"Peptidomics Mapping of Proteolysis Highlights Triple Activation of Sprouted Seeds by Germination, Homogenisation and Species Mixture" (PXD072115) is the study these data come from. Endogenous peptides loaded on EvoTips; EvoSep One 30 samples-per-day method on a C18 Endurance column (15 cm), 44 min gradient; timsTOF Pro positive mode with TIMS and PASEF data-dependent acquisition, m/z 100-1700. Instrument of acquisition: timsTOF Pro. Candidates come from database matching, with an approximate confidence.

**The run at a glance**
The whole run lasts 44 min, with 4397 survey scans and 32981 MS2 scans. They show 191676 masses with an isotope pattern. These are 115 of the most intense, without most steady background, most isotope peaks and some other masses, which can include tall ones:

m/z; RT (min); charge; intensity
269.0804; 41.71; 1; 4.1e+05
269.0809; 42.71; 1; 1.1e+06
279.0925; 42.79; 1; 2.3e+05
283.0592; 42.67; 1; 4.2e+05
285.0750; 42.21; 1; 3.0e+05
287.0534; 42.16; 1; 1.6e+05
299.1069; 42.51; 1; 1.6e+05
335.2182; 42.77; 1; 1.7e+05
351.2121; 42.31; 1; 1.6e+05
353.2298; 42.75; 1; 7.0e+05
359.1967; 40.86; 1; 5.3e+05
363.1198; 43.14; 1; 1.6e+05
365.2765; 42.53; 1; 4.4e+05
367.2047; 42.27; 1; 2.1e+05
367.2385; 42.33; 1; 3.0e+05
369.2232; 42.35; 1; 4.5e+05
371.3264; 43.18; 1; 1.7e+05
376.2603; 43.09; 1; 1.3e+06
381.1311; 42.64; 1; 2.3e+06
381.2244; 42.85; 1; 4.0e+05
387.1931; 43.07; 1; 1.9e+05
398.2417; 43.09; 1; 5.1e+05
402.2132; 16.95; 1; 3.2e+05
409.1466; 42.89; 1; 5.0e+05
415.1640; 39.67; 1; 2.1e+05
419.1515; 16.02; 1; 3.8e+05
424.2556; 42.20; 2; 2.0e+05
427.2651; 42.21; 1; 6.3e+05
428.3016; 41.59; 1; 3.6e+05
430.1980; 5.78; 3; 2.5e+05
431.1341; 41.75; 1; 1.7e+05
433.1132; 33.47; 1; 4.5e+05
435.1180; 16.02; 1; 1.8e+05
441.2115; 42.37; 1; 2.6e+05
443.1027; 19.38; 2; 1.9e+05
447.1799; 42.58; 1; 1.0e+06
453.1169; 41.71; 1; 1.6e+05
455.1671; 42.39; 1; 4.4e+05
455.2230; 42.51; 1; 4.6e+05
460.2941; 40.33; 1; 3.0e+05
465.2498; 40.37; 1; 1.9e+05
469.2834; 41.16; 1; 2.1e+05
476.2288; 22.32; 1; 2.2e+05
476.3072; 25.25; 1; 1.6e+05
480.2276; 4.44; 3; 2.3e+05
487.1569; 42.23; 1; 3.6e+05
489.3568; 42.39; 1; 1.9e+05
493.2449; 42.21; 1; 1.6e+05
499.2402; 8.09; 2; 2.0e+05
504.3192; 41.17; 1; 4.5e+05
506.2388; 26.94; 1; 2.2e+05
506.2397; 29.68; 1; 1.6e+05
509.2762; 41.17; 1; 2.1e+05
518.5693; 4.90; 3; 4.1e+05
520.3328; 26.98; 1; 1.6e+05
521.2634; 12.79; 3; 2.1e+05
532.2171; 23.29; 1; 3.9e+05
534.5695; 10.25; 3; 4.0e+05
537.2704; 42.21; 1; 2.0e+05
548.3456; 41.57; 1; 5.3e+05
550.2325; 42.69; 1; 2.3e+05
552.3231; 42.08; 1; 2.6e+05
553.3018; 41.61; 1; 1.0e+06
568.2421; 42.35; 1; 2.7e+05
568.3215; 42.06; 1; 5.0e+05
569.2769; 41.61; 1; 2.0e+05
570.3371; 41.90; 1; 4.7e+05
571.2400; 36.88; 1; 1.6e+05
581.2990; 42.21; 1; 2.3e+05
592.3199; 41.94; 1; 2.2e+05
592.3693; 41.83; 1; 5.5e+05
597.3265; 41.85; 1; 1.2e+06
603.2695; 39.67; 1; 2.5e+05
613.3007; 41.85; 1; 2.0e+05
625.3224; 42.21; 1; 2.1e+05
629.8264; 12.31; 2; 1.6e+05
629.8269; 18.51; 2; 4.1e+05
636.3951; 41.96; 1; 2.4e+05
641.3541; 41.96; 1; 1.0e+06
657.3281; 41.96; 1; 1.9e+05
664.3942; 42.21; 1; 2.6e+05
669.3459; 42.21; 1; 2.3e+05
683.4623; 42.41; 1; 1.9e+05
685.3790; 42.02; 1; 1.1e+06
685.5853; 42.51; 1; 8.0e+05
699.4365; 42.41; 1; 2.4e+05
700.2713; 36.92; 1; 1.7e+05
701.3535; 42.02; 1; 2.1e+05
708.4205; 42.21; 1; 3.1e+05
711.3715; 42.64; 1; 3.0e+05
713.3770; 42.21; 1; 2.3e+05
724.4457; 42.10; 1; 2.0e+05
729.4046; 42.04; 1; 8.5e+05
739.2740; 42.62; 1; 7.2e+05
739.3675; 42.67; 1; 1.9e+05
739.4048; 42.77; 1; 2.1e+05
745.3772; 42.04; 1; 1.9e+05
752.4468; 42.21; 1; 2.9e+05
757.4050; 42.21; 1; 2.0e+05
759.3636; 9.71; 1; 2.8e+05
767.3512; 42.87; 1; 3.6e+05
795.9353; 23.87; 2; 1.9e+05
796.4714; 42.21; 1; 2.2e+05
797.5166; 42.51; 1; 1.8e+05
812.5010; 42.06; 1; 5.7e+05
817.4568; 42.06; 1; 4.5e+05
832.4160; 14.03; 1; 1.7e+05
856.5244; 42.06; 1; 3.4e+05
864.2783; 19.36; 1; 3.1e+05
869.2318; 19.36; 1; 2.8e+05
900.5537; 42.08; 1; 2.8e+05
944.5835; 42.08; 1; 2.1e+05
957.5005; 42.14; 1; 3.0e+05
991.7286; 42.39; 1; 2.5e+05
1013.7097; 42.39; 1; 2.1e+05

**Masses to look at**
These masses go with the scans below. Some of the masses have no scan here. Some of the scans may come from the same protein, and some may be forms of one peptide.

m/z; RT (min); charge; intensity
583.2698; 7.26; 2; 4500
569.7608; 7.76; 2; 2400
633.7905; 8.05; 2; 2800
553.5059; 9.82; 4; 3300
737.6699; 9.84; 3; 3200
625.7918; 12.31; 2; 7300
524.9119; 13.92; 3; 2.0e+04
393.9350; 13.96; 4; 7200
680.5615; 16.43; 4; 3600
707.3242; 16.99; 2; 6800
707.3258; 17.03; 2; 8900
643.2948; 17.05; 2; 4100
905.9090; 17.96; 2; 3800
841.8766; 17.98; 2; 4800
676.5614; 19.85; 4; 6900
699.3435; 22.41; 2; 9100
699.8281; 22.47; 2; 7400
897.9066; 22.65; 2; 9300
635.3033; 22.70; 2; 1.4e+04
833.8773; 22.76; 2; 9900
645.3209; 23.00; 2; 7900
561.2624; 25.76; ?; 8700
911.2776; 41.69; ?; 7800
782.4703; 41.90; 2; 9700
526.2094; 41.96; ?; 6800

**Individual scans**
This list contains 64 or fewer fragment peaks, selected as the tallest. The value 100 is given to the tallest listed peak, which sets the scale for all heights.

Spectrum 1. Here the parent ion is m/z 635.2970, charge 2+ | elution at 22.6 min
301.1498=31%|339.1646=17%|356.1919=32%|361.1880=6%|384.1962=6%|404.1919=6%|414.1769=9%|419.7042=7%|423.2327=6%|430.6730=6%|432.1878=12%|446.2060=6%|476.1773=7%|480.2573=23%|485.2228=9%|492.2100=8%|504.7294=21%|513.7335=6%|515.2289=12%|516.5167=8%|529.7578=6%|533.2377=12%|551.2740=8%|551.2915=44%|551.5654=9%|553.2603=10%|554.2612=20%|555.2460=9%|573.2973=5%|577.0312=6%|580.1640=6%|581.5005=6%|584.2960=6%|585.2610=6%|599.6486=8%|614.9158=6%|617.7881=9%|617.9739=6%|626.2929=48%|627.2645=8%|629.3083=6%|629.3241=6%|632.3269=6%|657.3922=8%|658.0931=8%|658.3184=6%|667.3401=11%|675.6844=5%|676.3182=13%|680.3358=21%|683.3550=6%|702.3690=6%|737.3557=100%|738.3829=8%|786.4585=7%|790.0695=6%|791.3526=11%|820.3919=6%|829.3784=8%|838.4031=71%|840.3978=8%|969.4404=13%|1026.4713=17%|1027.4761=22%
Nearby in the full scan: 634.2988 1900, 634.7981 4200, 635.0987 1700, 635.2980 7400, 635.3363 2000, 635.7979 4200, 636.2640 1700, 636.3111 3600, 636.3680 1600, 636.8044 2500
Proposed sequence: SGVGMTGEAGRTF (99%)
Matched peaks: y7 at 737.3557, y8 at 838.4031, prec-H2O++ at 626.2929, y5 at 551.2915, b4 at 301.1498, y4 at 480.2573, y10-H2O++ at 504.7294, y6 at 680.3358, y11-H2O++ at 554.2612, y10 at 1026.4713, y9 at 969.4404, b5 at 432.1878, b6 at 533.2377, b6-H2O at 515.2289, y9++ at 485.2228, b5-H2O at 414.1769, y8++ at 419.7042, a5 at 404.1919, y8-H2O at 820.3919, y10++ at 513.7335, y3 at 423.2327

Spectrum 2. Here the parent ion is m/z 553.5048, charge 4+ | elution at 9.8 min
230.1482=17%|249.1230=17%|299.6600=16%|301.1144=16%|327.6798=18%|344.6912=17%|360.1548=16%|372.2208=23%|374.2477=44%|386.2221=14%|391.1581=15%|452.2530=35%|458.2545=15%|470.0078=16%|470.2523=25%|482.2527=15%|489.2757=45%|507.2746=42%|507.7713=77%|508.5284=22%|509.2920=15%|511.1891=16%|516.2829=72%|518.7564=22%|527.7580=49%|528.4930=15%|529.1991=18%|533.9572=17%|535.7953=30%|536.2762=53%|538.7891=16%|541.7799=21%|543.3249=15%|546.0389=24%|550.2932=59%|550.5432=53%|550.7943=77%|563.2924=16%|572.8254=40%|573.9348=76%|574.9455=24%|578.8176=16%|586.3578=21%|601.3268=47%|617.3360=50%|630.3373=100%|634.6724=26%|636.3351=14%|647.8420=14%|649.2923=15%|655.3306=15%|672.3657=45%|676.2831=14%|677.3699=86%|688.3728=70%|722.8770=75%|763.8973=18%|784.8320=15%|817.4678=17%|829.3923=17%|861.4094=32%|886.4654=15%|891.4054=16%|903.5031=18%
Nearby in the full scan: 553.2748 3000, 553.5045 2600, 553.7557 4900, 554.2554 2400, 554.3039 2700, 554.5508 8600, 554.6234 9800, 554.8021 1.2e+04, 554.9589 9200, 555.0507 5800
Proposed sequence: TFENPGLTGHHEPHKHGDNS (90%)
Matched peaks: y16+++ at 573.9348, y5 at 529.1991, b2 at 249.1230, b3-H2O at 360.1548, y8 at 891.4054, y5-H2O at 511.1891

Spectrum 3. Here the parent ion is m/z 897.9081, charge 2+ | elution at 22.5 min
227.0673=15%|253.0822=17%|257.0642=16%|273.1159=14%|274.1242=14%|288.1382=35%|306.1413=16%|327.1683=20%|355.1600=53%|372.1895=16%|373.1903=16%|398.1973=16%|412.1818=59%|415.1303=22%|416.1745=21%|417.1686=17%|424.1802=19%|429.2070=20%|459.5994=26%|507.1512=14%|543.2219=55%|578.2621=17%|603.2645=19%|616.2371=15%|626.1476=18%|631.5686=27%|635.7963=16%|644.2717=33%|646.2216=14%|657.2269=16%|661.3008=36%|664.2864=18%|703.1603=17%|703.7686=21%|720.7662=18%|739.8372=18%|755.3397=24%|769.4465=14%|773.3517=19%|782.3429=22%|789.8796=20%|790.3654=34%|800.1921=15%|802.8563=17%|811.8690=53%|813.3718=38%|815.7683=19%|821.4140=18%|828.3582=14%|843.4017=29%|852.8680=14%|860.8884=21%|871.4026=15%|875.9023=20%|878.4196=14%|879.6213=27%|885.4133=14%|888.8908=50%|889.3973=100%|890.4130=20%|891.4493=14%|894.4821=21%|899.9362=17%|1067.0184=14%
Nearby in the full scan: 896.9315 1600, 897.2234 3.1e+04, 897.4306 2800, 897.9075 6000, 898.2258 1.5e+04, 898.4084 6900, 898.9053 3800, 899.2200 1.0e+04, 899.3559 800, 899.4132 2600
Proposed sequence: unassigned

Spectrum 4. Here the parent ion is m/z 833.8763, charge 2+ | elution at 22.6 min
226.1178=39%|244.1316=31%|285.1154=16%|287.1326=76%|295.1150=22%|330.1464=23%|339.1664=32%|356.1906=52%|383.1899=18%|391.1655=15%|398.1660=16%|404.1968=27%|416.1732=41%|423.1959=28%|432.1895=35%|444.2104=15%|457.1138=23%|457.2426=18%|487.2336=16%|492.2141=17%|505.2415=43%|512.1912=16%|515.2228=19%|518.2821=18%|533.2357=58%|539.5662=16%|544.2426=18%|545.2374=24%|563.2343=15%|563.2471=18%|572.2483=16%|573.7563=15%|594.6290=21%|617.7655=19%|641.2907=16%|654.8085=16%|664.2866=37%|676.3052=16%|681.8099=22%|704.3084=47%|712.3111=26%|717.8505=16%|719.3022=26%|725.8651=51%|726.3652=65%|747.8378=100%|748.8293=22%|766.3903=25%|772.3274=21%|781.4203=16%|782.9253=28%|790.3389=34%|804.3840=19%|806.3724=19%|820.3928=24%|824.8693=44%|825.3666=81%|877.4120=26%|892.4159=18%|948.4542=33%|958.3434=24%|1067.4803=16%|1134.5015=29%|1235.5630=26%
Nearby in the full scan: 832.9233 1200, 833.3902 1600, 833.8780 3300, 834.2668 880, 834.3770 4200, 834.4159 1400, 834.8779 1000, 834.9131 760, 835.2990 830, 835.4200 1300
Against scan 1, the neutral mass is about 397.16 Da heavier. Recurring here: that scan's b5 and b6. Shifted by that mass: that scan's y3 to 820.3928 (y7 here), y4 to 877.4120 (y8 here), y5 to 948.4542 (y9 here), y7 to 1134.5015 (y11 here), y8 to 1235.5630 (y12 here).
Proposed sequence: SGVGMTGEAGRTFENPG (99%)
Matched peaks: b15++ at 747.8378, prec-NH3++ at 825.3666, y3 at 287.1326, b6 at 533.2357, prec-H2O++ at 824.8693, a6 at 505.2415, y4 at 416.1732, b3-H2O at 226.1178, y6 at 664.2866, b5 at 432.1895, b9 at 790.3389, y9 at 948.4542, b3 at 244.1316, y11 at 1134.5015, a5 at 404.1968, b8 at 719.3022, y12 at 1235.5630, y14++ at 712.3111, y8 at 877.4120, y5-H2O at 545.2374, y7 at 820.3928, b14-H2O++ at 681.8099, b9-H2O at 772.3274, b6-H2O at 515.2228, y5 at 563.2471, b12-NH3++ at 544.2426, y4-H2O at 398.1660, b7-H2O at 572.2483

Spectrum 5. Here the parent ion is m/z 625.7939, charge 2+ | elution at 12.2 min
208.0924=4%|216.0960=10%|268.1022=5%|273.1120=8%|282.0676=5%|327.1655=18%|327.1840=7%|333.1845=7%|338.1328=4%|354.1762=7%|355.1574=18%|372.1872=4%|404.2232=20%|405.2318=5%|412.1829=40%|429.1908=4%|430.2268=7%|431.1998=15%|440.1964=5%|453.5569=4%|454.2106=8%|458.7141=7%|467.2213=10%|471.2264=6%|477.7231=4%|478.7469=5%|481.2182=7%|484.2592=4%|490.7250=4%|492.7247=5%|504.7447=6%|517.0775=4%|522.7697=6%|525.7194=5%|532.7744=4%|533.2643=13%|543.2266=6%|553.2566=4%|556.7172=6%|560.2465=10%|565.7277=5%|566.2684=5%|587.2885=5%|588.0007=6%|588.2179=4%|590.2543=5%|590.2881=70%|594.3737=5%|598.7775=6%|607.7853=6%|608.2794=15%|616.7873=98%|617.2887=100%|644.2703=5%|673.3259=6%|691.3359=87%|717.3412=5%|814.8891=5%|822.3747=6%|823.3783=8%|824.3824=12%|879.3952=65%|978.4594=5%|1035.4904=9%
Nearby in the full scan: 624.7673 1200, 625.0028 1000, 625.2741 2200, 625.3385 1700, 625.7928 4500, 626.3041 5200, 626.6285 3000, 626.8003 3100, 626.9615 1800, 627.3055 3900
Proposed sequence: QSGVGMTGEAGRT (99%)
Matched peaks: prec-NH3++ at 617.2887, prec-H2O++ at 616.7873, y7 at 691.3359, y6 at 590.2881, y9 at 879.3952, b5-NH3 at 412.1829, y4 at 404.2232, b4-NH3 at 355.1574, y9-H2O++ at 431.1998, y5 at 533.2643, b2 at 216.0960, b6 at 560.2465, y11 at 1035.4904, y3 at 333.1845, b4-H2O at 354.1762, y10-NH3++ at 481.2182, y8 at 822.3747, y7-H2O at 673.3259, b6-NH3 at 543.2266, y10 at 978.4594, b12++ at 566.2684, b7-NH3 at 644.2703, y9++ at 440.1964, b4 at 372.1872, y12-NH3++ at 553.2566

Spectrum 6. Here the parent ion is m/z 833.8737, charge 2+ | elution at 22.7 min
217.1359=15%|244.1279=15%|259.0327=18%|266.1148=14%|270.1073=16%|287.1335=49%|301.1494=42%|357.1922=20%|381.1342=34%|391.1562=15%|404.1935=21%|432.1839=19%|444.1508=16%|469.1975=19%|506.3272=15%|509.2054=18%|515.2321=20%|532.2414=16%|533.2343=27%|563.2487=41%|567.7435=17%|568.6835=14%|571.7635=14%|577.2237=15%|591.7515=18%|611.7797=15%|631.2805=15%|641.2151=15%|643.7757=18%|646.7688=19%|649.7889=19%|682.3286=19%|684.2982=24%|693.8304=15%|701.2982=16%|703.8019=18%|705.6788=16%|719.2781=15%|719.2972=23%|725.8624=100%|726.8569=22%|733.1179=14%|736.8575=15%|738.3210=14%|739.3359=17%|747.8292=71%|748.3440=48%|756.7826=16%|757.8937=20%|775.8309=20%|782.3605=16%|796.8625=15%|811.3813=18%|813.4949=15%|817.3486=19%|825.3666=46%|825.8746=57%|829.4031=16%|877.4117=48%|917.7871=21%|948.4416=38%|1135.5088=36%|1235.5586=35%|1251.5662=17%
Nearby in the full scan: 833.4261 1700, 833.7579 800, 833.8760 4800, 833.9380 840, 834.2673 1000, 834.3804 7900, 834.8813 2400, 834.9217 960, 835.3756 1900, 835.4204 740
The same precursor as scan 4 and at about the same time. The peaks in common include that scan's b6, b8, b15++, y3, y5, y8, y9 and y12.
Proposed sequence: SGVGMTGEAGRTFENPG (99%)
Matched peaks: b15++ at 747.8292, prec-NH3++ iso1 at 825.8746, y3 at 287.1335, y8 at 877.4117, prec-NH3++ at 825.3666, b4 at 301.1494, y5 at 563.2487, y9 at 948.4416, y12 at 1235.5586, b6 at 533.2343, b8 at 719.2972, a5 at 404.1935, b6-H2O at 515.2321, b5 at 432.1839, y14-NH3++ at 703.8019, b13 at 1251.5662, y3-NH3 at 270.1073, FEN internal at 391.1562, b3 at 244.1279

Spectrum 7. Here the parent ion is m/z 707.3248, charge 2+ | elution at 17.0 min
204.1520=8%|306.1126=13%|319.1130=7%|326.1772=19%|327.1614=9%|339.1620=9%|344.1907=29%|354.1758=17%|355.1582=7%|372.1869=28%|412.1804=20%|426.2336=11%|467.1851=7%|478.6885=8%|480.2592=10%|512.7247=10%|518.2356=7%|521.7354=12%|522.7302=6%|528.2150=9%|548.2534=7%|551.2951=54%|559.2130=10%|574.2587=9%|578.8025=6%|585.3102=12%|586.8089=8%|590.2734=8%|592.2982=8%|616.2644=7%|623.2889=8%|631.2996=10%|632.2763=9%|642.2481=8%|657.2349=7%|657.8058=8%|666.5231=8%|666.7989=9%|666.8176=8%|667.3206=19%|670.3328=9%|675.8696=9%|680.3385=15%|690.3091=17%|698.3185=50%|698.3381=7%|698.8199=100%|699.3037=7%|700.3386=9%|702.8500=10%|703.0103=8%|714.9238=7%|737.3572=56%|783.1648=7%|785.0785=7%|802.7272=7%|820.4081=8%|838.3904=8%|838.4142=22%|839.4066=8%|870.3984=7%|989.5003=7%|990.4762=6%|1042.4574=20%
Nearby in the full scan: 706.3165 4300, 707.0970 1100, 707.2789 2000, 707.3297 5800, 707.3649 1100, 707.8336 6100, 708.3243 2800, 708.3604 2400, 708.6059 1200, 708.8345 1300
Compared with scan 1, the neutral mass is about 144.06 Da heavier. The peaks in common include scan 1's y4, y5, y6, y7 and y8.
Proposed sequence: QSGVGM(ox)TGEAGRTF (99%)
Matched peaks: prec-NH3++ at 698.8199, y7 at 737.3572, y5 at 551.2951, prec-H2O++ at 698.3185, a4 at 344.1907, b4 at 372.1869, y8 at 838.4142, b5-NH3 at 412.1804, y10 at 1042.4574, b4-H2O at 354.1758, y6 at 680.3385, GM(ox)T internal at 306.1126, y10++ at 521.7354, y10-H2O++ at 512.7247, y4 at 480.2592, b6-NH3 at 559.2130, b12++ at 574.2587, y8-H2O at 820.4081, b4-NH3 at 355.1582, b10-CH4SO at 870.3984, b13-NH3++ at 616.2644

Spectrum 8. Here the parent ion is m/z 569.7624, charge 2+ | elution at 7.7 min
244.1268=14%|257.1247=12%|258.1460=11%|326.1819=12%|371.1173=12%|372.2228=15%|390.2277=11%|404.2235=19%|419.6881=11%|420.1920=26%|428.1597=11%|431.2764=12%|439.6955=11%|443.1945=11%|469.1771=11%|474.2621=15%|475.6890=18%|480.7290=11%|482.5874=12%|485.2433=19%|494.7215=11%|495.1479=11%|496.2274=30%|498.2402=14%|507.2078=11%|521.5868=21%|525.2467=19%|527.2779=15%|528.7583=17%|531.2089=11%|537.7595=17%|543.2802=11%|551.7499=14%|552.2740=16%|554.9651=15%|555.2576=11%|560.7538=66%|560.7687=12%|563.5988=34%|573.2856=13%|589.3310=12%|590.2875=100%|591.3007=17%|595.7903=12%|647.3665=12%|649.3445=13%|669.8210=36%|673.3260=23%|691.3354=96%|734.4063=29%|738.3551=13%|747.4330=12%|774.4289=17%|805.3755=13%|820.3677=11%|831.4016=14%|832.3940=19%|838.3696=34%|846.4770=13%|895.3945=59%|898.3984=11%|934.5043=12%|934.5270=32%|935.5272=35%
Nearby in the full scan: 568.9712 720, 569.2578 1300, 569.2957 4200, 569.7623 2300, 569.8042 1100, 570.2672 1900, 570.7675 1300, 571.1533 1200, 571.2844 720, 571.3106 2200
Compared with scan 5, the neutral mass is about 112.06 Da lighter. Shared peaks include scan 5's y4, y6 and y7.
Proposed sequence: SGVGM(ox)TGEAGRT (90%)
Matched peaks: y6 at 590.2875, y7 at 691.3354, prec-H2O++ at 560.7538, y9 at 895.3945, y8 at 838.3696, y7-H2O at 673.3260, y4 at 404.2235, prec-CH4SO++ at 537.7595, b3 at 244.1268, y8++ at 419.6881

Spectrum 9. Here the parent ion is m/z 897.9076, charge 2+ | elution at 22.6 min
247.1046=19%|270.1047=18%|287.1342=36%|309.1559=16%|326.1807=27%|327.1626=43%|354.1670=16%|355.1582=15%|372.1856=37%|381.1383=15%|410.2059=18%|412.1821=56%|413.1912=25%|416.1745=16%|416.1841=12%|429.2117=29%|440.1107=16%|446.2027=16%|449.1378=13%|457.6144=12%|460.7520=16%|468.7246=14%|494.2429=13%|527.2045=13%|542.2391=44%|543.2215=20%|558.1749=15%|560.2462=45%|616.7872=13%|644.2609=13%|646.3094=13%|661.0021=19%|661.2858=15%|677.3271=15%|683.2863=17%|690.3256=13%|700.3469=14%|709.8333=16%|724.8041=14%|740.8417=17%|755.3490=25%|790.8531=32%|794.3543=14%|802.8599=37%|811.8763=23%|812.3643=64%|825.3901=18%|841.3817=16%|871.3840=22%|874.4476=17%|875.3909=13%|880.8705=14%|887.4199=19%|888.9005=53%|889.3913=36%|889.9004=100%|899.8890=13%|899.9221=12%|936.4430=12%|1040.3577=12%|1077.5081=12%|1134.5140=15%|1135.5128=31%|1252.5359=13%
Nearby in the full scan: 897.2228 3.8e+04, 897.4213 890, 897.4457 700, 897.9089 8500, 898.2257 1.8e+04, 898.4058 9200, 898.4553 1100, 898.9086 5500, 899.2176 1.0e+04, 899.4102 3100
Relative to scan 4, this peptide measures about 128.06 Da heavier. Shared peaks include that scan's y3, y4 and y11. Shifted by that mass, divided by the ion's charge: scan 4's b3 to 372.1856 (b4 here), b5 to 560.2462 (b6 here), b6 to 661.2858 (b7 here), b15++ to 811.8763 (b16++ here).
Proposed sequence: QSGVGMTGEAGRTFENPG (99%)
Matched peaks: b5-NH3 at 412.1821, prec-H2O++ at 888.9005, b6 at 560.2462, b6-H2O at 542.2391, b4 at 372.1856, b16-H2O++ at 802.8599, y3 at 287.1342, prec-NH3++ at 889.3913, b5 at 429.2117, b16++ at 811.8763, b6-NH3 at 543.2215, y3-NH3 at 270.1047, y4 at 416.1745, y11 at 1134.5140, b4-NH3 at 355.1582, b7 at 661.2858, b14++ at 690.3256, b7-NH3 at 644.2609, b13++ at 616.7872, y10 at 1077.5081

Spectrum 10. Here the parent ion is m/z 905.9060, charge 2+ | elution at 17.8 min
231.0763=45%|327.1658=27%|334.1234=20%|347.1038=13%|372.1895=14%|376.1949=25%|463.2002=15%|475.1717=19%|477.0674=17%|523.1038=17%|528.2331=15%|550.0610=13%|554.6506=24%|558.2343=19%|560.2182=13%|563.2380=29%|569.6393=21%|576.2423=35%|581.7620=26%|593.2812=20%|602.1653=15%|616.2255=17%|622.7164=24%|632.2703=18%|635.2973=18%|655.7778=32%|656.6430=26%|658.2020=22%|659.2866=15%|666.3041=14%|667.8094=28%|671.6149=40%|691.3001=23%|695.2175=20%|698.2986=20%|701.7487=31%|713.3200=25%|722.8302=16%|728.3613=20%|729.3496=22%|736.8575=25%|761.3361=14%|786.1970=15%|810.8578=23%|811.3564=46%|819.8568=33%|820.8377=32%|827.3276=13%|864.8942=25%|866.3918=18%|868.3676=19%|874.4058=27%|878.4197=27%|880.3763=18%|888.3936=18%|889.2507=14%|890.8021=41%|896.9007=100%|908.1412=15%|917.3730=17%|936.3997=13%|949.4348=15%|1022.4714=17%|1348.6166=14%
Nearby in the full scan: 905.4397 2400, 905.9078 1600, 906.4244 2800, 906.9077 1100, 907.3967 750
Proposed sequence: not identified

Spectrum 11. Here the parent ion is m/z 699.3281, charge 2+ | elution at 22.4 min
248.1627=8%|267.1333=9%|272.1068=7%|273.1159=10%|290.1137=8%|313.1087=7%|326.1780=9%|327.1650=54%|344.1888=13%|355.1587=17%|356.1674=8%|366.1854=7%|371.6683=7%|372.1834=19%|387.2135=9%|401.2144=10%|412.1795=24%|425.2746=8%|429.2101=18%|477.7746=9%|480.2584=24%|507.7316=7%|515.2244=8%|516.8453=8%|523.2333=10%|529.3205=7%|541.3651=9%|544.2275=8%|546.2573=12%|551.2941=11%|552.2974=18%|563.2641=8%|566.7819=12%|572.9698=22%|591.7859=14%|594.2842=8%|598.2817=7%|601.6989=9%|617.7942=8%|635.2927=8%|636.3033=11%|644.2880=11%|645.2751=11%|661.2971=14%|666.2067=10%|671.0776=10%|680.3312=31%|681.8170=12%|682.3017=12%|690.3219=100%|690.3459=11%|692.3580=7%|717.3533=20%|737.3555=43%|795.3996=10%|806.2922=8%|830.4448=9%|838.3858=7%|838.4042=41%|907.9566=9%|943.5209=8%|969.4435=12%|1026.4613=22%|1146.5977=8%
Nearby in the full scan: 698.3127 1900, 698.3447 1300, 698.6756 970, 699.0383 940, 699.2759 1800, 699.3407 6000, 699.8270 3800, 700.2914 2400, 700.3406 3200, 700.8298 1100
Against scan 7, the neutral mass is about 15.99 Da lighter. Shared peaks include that scan's b4, y4, y5, y6, y7 and y8. Shifted by that mass: that scan's y10 to 1026.4613.
Proposed sequence: QSGVGMTGEAGRTF (99%)
Matched peaks: prec-H2O++ at 690.3219, y7 at 737.3555, y8 at 838.4042, y6 at 680.3312, b5-NH3 at 412.1795, y4 at 480.2584, y10 at 1026.4613, b4 at 372.1834, b5 at 429.2101, b4-NH3 at 355.1587, b7 at 661.2971, y12++ at 591.7859, y9 at 969.4435, y5 at 551.2941, b3 at 273.1159, a5 at 401.2144, y2 at 267.1333, y13++ at 635.2927, y11++ at 563.2641, GMT internal at 290.1137, GMT-H2O internal at 272.1068

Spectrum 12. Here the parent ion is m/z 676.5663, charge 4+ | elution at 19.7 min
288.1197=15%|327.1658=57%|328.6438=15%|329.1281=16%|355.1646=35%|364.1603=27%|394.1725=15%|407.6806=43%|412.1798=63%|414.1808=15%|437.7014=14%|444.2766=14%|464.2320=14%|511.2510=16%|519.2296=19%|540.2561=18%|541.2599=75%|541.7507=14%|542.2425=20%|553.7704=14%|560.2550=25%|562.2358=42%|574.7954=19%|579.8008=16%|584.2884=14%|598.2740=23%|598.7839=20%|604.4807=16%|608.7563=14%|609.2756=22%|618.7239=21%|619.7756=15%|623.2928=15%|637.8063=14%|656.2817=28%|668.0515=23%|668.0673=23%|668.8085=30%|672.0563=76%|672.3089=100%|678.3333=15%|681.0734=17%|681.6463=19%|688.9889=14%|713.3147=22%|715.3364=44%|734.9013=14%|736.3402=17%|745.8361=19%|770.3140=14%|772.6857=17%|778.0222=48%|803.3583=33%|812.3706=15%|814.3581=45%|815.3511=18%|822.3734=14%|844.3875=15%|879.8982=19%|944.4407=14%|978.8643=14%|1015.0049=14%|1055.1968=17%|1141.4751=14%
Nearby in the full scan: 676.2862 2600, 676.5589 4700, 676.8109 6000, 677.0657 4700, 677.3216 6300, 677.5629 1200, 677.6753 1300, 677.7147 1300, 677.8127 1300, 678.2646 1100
Proposed sequence: QSGVGMTGEAGRTFENPGLTGHHEPH (90%)
Matched peaks: prec-NH3++++ at 672.3089, prec-H2O++++ at 672.0563, y10++ at 541.2599, b5-NH3 at 412.1798, y22+++ at 778.0222, y7 at 814.3581, y20+++ at 715.3364, y7++ at 407.6806, b4-NH3 at 355.1646, b16-NH3++ at 803.3583, y5 at 656.2817, y3-H2O at 364.1603, b6 at 560.2550, y11++ at 598.2740, y6 at 713.3147, b6-H2O at 542.2425, y19+++ at 681.6463, b15-H2O++ at 745.8361, y4 at 519.2296, b18-H2O++ at 879.8982, y13++ at 736.3402, TGE internal at 288.1197, y5++ at 328.6438, y8++ at 464.2320

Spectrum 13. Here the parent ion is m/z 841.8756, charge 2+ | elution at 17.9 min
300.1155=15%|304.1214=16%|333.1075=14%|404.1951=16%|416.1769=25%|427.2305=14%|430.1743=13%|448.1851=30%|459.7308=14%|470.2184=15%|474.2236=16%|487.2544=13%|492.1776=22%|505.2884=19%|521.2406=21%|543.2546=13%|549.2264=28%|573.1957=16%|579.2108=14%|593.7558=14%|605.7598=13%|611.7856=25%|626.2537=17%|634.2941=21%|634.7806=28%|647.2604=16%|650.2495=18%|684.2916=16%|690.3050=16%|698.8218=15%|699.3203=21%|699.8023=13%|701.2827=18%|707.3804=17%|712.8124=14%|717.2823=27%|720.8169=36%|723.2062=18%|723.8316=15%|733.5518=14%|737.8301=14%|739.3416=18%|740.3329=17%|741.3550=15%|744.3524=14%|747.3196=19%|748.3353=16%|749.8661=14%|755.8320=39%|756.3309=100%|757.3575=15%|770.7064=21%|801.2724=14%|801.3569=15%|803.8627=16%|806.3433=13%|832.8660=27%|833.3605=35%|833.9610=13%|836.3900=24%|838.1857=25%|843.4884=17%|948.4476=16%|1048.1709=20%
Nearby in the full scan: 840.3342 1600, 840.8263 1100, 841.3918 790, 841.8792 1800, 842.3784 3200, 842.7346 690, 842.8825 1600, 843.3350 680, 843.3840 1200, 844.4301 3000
Proposed sequence: SGVGM(ox)TGEAGRTFENPG (50%)
Matched peaks: b15++ at 755.8320, prec-NH3++ at 833.3605, b5 at 448.1851, b6 at 549.2264, b8-H2O at 717.2823, prec-H2O++ at 832.8660, y4 at 416.1769, a6 at 521.2406, b13++ at 634.2941, b14++ iso1 at 699.3203, b15-NH3++ at 747.3196, b14-NH3++ at 690.3050, y6-NH3 at 647.2604, y9 at 948.4476, b14++ at 698.8218, b9 at 806.3433, b5-H2O at 430.1743

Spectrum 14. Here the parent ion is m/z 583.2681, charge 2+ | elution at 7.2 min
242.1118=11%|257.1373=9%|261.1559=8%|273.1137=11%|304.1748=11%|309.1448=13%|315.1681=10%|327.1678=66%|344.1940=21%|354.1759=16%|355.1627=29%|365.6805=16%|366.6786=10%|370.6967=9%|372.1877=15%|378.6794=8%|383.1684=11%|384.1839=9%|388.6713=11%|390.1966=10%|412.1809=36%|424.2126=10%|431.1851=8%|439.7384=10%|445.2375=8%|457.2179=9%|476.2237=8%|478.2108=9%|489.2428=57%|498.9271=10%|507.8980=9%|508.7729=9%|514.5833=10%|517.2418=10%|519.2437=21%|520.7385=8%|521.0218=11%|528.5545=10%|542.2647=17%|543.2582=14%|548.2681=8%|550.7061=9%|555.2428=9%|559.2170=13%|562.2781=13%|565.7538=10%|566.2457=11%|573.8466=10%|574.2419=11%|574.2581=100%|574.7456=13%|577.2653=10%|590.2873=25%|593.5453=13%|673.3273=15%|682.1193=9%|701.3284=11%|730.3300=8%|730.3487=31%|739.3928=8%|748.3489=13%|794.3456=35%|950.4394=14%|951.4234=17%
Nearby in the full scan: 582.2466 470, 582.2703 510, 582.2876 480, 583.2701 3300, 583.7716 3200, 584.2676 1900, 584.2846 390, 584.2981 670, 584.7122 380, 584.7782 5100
Relative to scan 7, the neutral mass is about 248.11 Da lighter. Recurring here: that scan's b4. Moved by the same mass: scan 7's y7 to 489.2428 (y5 here), y8 to 590.2873 (y6 here), y10 to 794.3456 (y8 here).
Proposed sequence: QSGVGM(ox)TGEAGR (90%)
Matched peaks: prec-H2O++ at 574.2581, y5 at 489.2428, b5-NH3 at 412.1809, y8 at 794.3456, y8-CH4SO at 730.3487, b4-NH3 at 355.1627, y6 at 590.2873, y11++ at 519.2437, a4 at 344.1940, b4-H2O at 354.1759, y7-CH4SO at 673.3273, b4 at 372.1877, y10 at 950.4394, prec-NH3++ at 574.7456, b6-NH3 at 559.2170, y8-H2O++ at 388.6713

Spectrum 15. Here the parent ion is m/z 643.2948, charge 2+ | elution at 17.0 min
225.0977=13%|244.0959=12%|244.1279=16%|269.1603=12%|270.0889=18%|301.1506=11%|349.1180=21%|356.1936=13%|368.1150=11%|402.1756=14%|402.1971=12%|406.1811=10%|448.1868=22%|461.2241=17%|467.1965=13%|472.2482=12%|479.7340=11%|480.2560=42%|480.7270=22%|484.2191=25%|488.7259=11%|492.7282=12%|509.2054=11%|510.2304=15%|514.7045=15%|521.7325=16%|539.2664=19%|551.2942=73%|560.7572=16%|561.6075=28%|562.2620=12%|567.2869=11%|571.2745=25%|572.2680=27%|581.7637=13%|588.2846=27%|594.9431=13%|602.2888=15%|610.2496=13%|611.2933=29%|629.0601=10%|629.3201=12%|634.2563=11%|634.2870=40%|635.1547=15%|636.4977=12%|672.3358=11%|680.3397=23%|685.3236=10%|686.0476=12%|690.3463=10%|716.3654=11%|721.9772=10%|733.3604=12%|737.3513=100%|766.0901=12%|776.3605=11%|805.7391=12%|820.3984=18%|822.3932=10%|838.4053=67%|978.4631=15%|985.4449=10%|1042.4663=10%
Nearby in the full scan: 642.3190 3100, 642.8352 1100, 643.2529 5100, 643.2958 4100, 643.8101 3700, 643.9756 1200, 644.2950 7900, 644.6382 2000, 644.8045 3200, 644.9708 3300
Relative to scan 1, this peptide measures about 16.00 Da heavier. Recurring here: that scan's b4, y4, y5, y6, y7 and y8. Shifted by that mass, divided by the ion's charge: scan 1's b5 to 448.1868, y9 to 985.4449, y10 to 1042.4663, y10++ to 521.7325.
Proposed sequence: SGVGM(ox)TGEAGRTF (99%)
Matched peaks: y7 at 737.3513, y5 at 551.2942, y8 at 838.4053, y4 at 480.2560, prec-H2O++ at 634.2870, prec-CH4SO++ at 611.2933, y11++ at 571.2745, y9-H2O++ at 484.2191, y6 at 680.3397, b5 at 448.1868, y11-CH4SO++ at 539.2664, y8-H2O at 820.3984, b3 at 244.1279, y10++ at 521.7325, b12++ at 560.7572, b11++ at 510.2304, y10-CH4SO at 978.4631, y11-H2O++ at 562.2620, b4 at 301.1506, y9 at 985.4449, y10 at 1042.4663

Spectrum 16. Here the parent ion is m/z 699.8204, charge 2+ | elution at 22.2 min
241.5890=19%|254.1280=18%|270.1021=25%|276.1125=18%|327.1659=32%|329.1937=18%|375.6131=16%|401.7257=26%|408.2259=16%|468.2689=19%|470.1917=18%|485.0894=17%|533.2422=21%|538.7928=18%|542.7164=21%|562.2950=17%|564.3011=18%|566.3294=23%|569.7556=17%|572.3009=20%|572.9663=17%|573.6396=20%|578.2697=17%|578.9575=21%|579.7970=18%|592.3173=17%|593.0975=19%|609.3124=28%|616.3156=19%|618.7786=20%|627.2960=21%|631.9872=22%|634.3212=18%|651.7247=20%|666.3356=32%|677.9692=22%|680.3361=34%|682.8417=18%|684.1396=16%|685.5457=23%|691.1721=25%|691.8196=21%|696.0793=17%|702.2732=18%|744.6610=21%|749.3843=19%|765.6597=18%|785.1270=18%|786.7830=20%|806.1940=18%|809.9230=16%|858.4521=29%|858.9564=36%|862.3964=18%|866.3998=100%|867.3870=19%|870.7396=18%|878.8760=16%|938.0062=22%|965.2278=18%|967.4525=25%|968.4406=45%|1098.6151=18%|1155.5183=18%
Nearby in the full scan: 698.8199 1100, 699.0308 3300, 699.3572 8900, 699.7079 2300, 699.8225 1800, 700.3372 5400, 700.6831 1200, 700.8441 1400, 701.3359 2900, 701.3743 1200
Compared with scan 1, the neutral mass is about 129.05 Da heavier. The peaks in common include that scan's b6. Moved by the same mass: scan 1's y4 to 609.3124 (y5 here), y5 to 680.3361 (y6 here), y7 to 866.3998 (y8 here), y8 to 967.4525 (y9 here), y10 to 1155.5183 (y11 here).
Proposed sequence: SGVGMTGEAGRTFE (85%)
Matched peaks: y8 at 866.3998, y6 at 680.3361, y5 at 609.3124, y9 at 967.4525, b6 at 533.2422, y12-H2O++ at 618.7786, y11 at 1155.5183, y11++ at 578.2697, y11-NH3++ at 569.7556

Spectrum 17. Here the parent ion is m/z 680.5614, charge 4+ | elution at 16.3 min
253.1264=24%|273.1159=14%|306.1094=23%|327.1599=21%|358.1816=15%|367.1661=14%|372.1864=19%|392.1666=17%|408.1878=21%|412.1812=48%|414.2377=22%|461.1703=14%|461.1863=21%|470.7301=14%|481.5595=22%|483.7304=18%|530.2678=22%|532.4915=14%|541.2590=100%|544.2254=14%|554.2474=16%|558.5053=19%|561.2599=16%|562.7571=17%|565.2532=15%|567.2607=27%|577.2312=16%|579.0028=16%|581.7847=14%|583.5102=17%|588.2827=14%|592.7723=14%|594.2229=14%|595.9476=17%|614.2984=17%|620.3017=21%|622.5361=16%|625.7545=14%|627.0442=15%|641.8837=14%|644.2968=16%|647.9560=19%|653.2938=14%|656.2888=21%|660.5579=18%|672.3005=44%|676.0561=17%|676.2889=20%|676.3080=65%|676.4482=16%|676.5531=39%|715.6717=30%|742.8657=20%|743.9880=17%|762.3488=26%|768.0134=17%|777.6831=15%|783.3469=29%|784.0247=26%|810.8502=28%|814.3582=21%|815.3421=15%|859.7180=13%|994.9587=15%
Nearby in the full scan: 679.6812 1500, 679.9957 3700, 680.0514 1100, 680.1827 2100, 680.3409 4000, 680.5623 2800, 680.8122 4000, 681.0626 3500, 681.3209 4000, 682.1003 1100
Relative to scan 12, this peptide measures about 15.98 Da heavier. Recurring here: scan 12's y5, y7 and y10++. Shifted by that mass, divided by the ion's charge: that scan's y22+++ to 783.3469.
Proposed sequence: QSGVGM(ox)TGEAGRTFENPGLTGHHEPH (80%)
Matched peaks: y10++ at 541.2590, prec-NH3++++ at 676.3080, b5-NH3 at 412.1812, prec-NH3++++ iso1 at 676.5531, y22+++ at 783.3469, b16-H2O++ at 810.8502, y2 at 253.1264, GM(ox)T internal at 306.1094, y5 at 656.2888, GHHE internal at 461.1863, y7 at 814.3582, b4 at 372.1864, y9-H2O++ at 483.7304, prec-H2O++++ at 676.0561, y16+++ at 595.9476, b20-H2O++ at 994.9587, b12-H2O++ at 565.2532, b3 at 273.1159

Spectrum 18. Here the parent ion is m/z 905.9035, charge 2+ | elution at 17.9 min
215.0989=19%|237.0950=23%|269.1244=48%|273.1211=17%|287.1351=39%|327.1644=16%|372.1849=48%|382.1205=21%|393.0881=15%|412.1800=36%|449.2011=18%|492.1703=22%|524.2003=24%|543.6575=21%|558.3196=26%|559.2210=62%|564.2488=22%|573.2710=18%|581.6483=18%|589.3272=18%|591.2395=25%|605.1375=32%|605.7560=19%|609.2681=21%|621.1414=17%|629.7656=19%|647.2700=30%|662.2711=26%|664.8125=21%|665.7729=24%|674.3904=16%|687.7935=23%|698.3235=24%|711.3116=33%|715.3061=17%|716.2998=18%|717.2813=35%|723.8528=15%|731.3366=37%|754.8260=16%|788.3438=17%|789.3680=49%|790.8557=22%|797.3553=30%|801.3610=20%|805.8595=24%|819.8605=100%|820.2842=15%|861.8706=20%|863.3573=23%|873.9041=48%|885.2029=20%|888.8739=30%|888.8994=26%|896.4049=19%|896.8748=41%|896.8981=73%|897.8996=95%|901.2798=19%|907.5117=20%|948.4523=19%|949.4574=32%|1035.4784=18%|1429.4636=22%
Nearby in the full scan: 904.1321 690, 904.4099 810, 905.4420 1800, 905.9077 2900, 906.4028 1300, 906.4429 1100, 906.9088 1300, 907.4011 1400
Against scan 9, the neutral mass is about 15.99 Da heavier. Shared peaks include that scan's b4 and y3. Moved by the same mass, divided by the ion's charge: scan 9's b14++ to 698.3235, b16++ to 819.8605.
Proposed sequence: QSGVGM(ox)TGEAGRTFENPG (65%)
Matched peaks: b16++ at 819.8605, prec-H2O++ at 896.8981, b6-NH3 at 559.2210, y16-H2O++ at 789.3680, y3-H2O at 269.1244, prec-CH4SO++ at 873.9041, b4 at 372.1849, y3 at 287.1351, b5-NH3 at 412.1800, b8-NH3 at 717.2813, y14-H2O++ at 711.3116, y6-NH3 at 647.2700, b14++ at 698.3235, b9 at 863.3573, y9 at 948.4523, b8-H2O at 716.2998, b3 at 273.1211

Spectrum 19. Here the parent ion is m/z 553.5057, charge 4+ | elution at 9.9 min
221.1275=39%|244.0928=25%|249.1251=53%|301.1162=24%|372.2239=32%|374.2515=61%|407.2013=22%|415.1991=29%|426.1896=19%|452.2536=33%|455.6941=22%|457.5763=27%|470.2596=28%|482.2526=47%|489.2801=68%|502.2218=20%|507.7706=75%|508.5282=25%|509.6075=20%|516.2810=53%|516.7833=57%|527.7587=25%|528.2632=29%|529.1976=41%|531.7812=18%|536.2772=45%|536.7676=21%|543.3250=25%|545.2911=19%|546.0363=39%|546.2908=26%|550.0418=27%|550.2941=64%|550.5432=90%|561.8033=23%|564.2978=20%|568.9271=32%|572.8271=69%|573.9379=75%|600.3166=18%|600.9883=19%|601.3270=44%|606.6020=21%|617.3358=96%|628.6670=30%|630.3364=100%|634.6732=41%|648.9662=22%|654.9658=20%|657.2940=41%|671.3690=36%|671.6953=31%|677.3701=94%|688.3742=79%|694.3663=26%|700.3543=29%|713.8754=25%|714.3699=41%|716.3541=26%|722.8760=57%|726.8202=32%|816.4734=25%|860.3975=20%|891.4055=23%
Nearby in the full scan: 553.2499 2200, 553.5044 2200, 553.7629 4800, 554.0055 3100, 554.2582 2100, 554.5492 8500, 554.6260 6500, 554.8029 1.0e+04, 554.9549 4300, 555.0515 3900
The same precursor as scan 2 and at about the same time. Recurring here: scan 2's b2, y5, y8 and y16+++.
Proposed sequence: TFENPGLTGHHEPHKHGDNS (90%)
Matched peaks: y16+++ at 573.9379, b2 at 249.1251, y5 at 529.1976, y6 at 657.2940, a2 at 221.1275, y13++ at 726.8202, b10++ iso1 at 528.2632, b10++ at 527.7587, y8 at 891.4055, y16++ at 860.3975, y9-NH3++ at 502.2218, y18+++ at 654.9658

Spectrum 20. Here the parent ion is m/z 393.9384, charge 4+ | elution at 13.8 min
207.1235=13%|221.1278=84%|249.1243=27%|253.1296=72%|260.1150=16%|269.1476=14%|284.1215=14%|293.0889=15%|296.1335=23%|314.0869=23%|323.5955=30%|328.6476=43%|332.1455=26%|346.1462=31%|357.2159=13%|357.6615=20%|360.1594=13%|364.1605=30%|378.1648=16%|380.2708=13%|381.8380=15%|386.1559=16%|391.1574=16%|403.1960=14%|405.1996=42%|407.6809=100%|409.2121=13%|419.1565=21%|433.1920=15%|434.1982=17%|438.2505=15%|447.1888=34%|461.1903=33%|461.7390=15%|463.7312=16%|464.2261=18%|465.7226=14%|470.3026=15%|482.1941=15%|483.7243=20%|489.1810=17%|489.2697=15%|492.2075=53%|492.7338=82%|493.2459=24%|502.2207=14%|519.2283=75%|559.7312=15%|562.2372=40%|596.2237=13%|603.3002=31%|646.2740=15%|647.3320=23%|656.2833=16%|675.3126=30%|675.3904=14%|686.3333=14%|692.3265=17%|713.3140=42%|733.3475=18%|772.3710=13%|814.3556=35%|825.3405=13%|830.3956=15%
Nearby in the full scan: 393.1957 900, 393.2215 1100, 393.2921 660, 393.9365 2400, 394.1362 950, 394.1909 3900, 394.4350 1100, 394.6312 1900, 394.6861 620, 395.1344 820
Compared with scan 19, the neutral mass is about 638.27 Da lighter. Recurring here: that scan's b2. Moved by the same mass, divided by the ion's charge: scan 19's y8 to 253.1296 (y2 here), y13++ to 407.6809 (y7++ here).
Proposed sequence: TFENPGLTGHHEPH (90%)
Matched peaks: y7++ at 407.6809, a2 at 221.1278, y9++ at 492.7338, y4 at 519.2283, y2 at 253.1296, b4 at 492.2075, y5++ at 328.6476, y6 at 713.3140, y7 at 814.3556, GHHE internal at 461.1903, y3-H2O at 364.1605, b2 at 249.1243, GHH internal at 332.1455, TGH internal at 296.1335, y9-H2O++ at 483.7243, y8++ at 464.2261, FEN internal at 391.1574, y5 at 656.2833, y4++ at 260.1150, b3 at 378.1648, b6 at 646.2740, TGHH internal at 433.1920, b3-H2O at 360.1594

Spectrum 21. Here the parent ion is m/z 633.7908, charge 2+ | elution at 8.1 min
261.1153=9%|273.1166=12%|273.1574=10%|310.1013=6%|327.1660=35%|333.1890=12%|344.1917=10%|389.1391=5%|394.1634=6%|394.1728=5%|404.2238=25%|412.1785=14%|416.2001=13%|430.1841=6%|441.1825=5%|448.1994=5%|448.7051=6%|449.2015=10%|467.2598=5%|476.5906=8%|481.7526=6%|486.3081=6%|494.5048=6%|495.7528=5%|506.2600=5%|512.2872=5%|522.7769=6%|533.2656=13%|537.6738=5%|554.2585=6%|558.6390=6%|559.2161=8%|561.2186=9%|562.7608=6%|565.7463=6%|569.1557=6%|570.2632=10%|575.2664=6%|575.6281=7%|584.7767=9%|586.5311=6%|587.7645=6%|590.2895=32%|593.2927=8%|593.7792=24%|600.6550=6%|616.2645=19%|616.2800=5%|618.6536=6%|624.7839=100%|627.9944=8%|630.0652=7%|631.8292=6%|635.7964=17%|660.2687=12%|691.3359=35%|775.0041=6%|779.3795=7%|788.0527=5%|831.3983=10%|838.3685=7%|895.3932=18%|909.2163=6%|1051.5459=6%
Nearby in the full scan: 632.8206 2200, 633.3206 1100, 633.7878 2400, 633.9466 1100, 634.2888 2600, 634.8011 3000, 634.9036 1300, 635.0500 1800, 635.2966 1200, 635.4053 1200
Against scan 5, this peptide measures about 15.99 Da heavier. The peaks in common include that scan's y3, y4, y5, y6 and y7. Moved by the same mass, divided by the ion's charge: scan 5's y8 to 838.3685, y9 to 895.3932, y9++ to 448.1994.
Proposed sequence: QSGVGM(ox)TGEAGRT (99%)
Matched peaks: prec-H2O++ at 624.7839, y7 at 691.3359, y6 at 590.2895, y4 at 404.2238, y9 at 895.3932, b5-NH3 at 412.1785, y9-CH4SO++ at 416.2001, y5 at 533.2656, b7-NH3 at 660.2687, b3 at 273.1166, y3 at 333.1890, y9-CH4SO at 831.3983, b6-NH3 at 559.2161, y8 at 838.3685, b12-NH3++ at 565.7463, y9++ iso1 at 448.7051, y9++ at 448.1994

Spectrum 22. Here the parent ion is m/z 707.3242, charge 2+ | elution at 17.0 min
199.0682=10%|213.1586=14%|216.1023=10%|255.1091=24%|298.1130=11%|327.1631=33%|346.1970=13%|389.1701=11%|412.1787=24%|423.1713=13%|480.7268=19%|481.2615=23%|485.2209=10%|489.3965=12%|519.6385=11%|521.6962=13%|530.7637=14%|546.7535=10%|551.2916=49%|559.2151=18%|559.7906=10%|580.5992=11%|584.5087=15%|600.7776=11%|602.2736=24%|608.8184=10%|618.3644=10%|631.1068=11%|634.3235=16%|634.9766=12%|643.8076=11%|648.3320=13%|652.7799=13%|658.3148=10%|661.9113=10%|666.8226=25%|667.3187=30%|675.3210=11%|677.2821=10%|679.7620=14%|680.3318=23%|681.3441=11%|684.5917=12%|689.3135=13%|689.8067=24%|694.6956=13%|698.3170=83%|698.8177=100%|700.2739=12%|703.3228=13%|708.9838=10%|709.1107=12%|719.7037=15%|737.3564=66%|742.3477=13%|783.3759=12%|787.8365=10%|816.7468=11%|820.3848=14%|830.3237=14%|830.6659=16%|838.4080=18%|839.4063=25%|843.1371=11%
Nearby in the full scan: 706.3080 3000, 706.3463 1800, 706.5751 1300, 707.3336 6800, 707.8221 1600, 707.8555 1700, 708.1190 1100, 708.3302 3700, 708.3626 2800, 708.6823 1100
The same precursor as scan 7 and at about the same time. The peaks in common include that scan's y5, y6, y7 and y8.
Proposed sequence: QSGVGM(ox)TGEAGRTF (90%)
Matched peaks: prec-NH3++ at 698.8177, prec-H2O++ at 698.3170, y7 at 737.3564, y5 at 551.2916, b5-NH3 at 412.1787, b3-H2O at 255.1091, y6 at 680.3318, b6-NH3 at 559.2151, y8 at 838.4080, y8-H2O at 820.3848, prec-CH4SO++ at 675.3210, b2-NH3 at 199.0682, b7 at 677.2821

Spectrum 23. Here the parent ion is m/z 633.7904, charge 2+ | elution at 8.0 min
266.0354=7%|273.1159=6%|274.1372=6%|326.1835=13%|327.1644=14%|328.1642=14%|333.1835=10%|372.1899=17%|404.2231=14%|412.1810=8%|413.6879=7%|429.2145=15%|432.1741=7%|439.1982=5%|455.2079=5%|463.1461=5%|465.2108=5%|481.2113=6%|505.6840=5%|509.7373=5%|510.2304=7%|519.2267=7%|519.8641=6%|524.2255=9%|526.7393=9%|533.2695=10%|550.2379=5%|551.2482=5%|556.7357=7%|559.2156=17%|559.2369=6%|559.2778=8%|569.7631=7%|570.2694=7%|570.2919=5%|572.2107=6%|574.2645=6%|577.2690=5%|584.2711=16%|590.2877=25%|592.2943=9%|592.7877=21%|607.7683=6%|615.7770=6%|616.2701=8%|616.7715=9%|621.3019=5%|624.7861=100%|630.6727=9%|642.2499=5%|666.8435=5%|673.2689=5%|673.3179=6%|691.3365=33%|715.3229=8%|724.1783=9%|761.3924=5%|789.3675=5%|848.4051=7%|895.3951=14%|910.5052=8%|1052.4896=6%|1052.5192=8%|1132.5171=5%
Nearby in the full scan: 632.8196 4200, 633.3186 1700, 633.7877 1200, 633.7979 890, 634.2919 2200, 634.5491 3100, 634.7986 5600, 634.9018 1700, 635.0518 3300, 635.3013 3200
Same precursor as scan 21 and at about the same time. Recurring here: that scan's b3, y3, y4, y5, y6, y7 and y9.
Proposed sequence: QSGVGM(ox)TGEAGRT (99%)
Matched peaks: prec-H2O++ at 624.7861, y7 at 691.3365, y6 at 590.2877, b4 at 372.1899, b6-NH3 at 559.2156, b5 at 429.2145, y4 at 404.2231, y9 at 895.3951, y5 at 533.2695, y3 at 333.1835, b5-NH3 at 412.1810, y12++ at 569.7631, y12++ iso1 at 570.2694, b3 at 273.1159, b12++ at 574.2645, y7-H2O at 673.3179, y9-H2O++ at 439.1982

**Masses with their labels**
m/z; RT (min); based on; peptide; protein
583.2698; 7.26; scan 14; QSGVGM(ox)TGEAGR; DHN
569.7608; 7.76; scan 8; SGVGM(ox)TGEAGRT; DHN
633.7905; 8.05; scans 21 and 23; QSGVGM(ox)TGEAGRT; DHN
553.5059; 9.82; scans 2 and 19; TFENPGLTGHHEPHKHGDNS; DHN
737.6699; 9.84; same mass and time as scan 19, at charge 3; TFENPGLTGHHEPHKHGDNS; DHN
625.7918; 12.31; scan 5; QSGVGMTGEAGRT; DHN
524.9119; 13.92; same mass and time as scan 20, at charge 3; TFENPGLTGHHEPH; DHN
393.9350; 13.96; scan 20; TFENPGLTGHHEPH; DHN
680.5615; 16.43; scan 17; QSGVGM(ox)TGEAGRTFENPGLTGHHEPH (uncertain); DHN, if the peptide is right
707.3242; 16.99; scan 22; QSGVGM(ox)TGEAGRTF; DHN
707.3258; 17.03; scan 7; QSGVGM(ox)TGEAGRTF; DHN
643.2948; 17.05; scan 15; SGVGM(ox)TGEAGRTF; DHN
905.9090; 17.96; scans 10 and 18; QSGVGM(ox)TGEAGRTFENPG (uncertain); DHN, if the peptide is right
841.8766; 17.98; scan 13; SGVGM(ox)TGEAGRTFENPG (only a guess); DHN, if the peptide is right
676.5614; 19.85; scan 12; QSGVGMTGEAGRTFENPGLTGHHEPH; DHN
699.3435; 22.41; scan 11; QSGVGMTGEAGRTF; DHN
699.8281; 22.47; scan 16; SGVGMTGEAGRTFE; DHN
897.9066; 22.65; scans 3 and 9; QSGVGMTGEAGRTFENPG; DHN
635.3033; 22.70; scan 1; SGVGMTGEAGRTF; DHN
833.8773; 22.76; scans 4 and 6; SGVGMTGEAGRTFENPG; DHN
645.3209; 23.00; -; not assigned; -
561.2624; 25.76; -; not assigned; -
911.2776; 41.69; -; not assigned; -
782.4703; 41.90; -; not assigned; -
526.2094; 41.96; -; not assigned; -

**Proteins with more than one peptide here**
- Scans 1, 2, 4, 5, 6, 7, 8, 9, 11, 12, 14, 15, 16, 19, 20, 21, 22 and 23: 11 peptides of Dehydrin DHN3 (DHN, A0A1S2Z0P8). These scans cover residues 34-65 of its 196 residues. Scans 13, 17 and 18 may belong here too.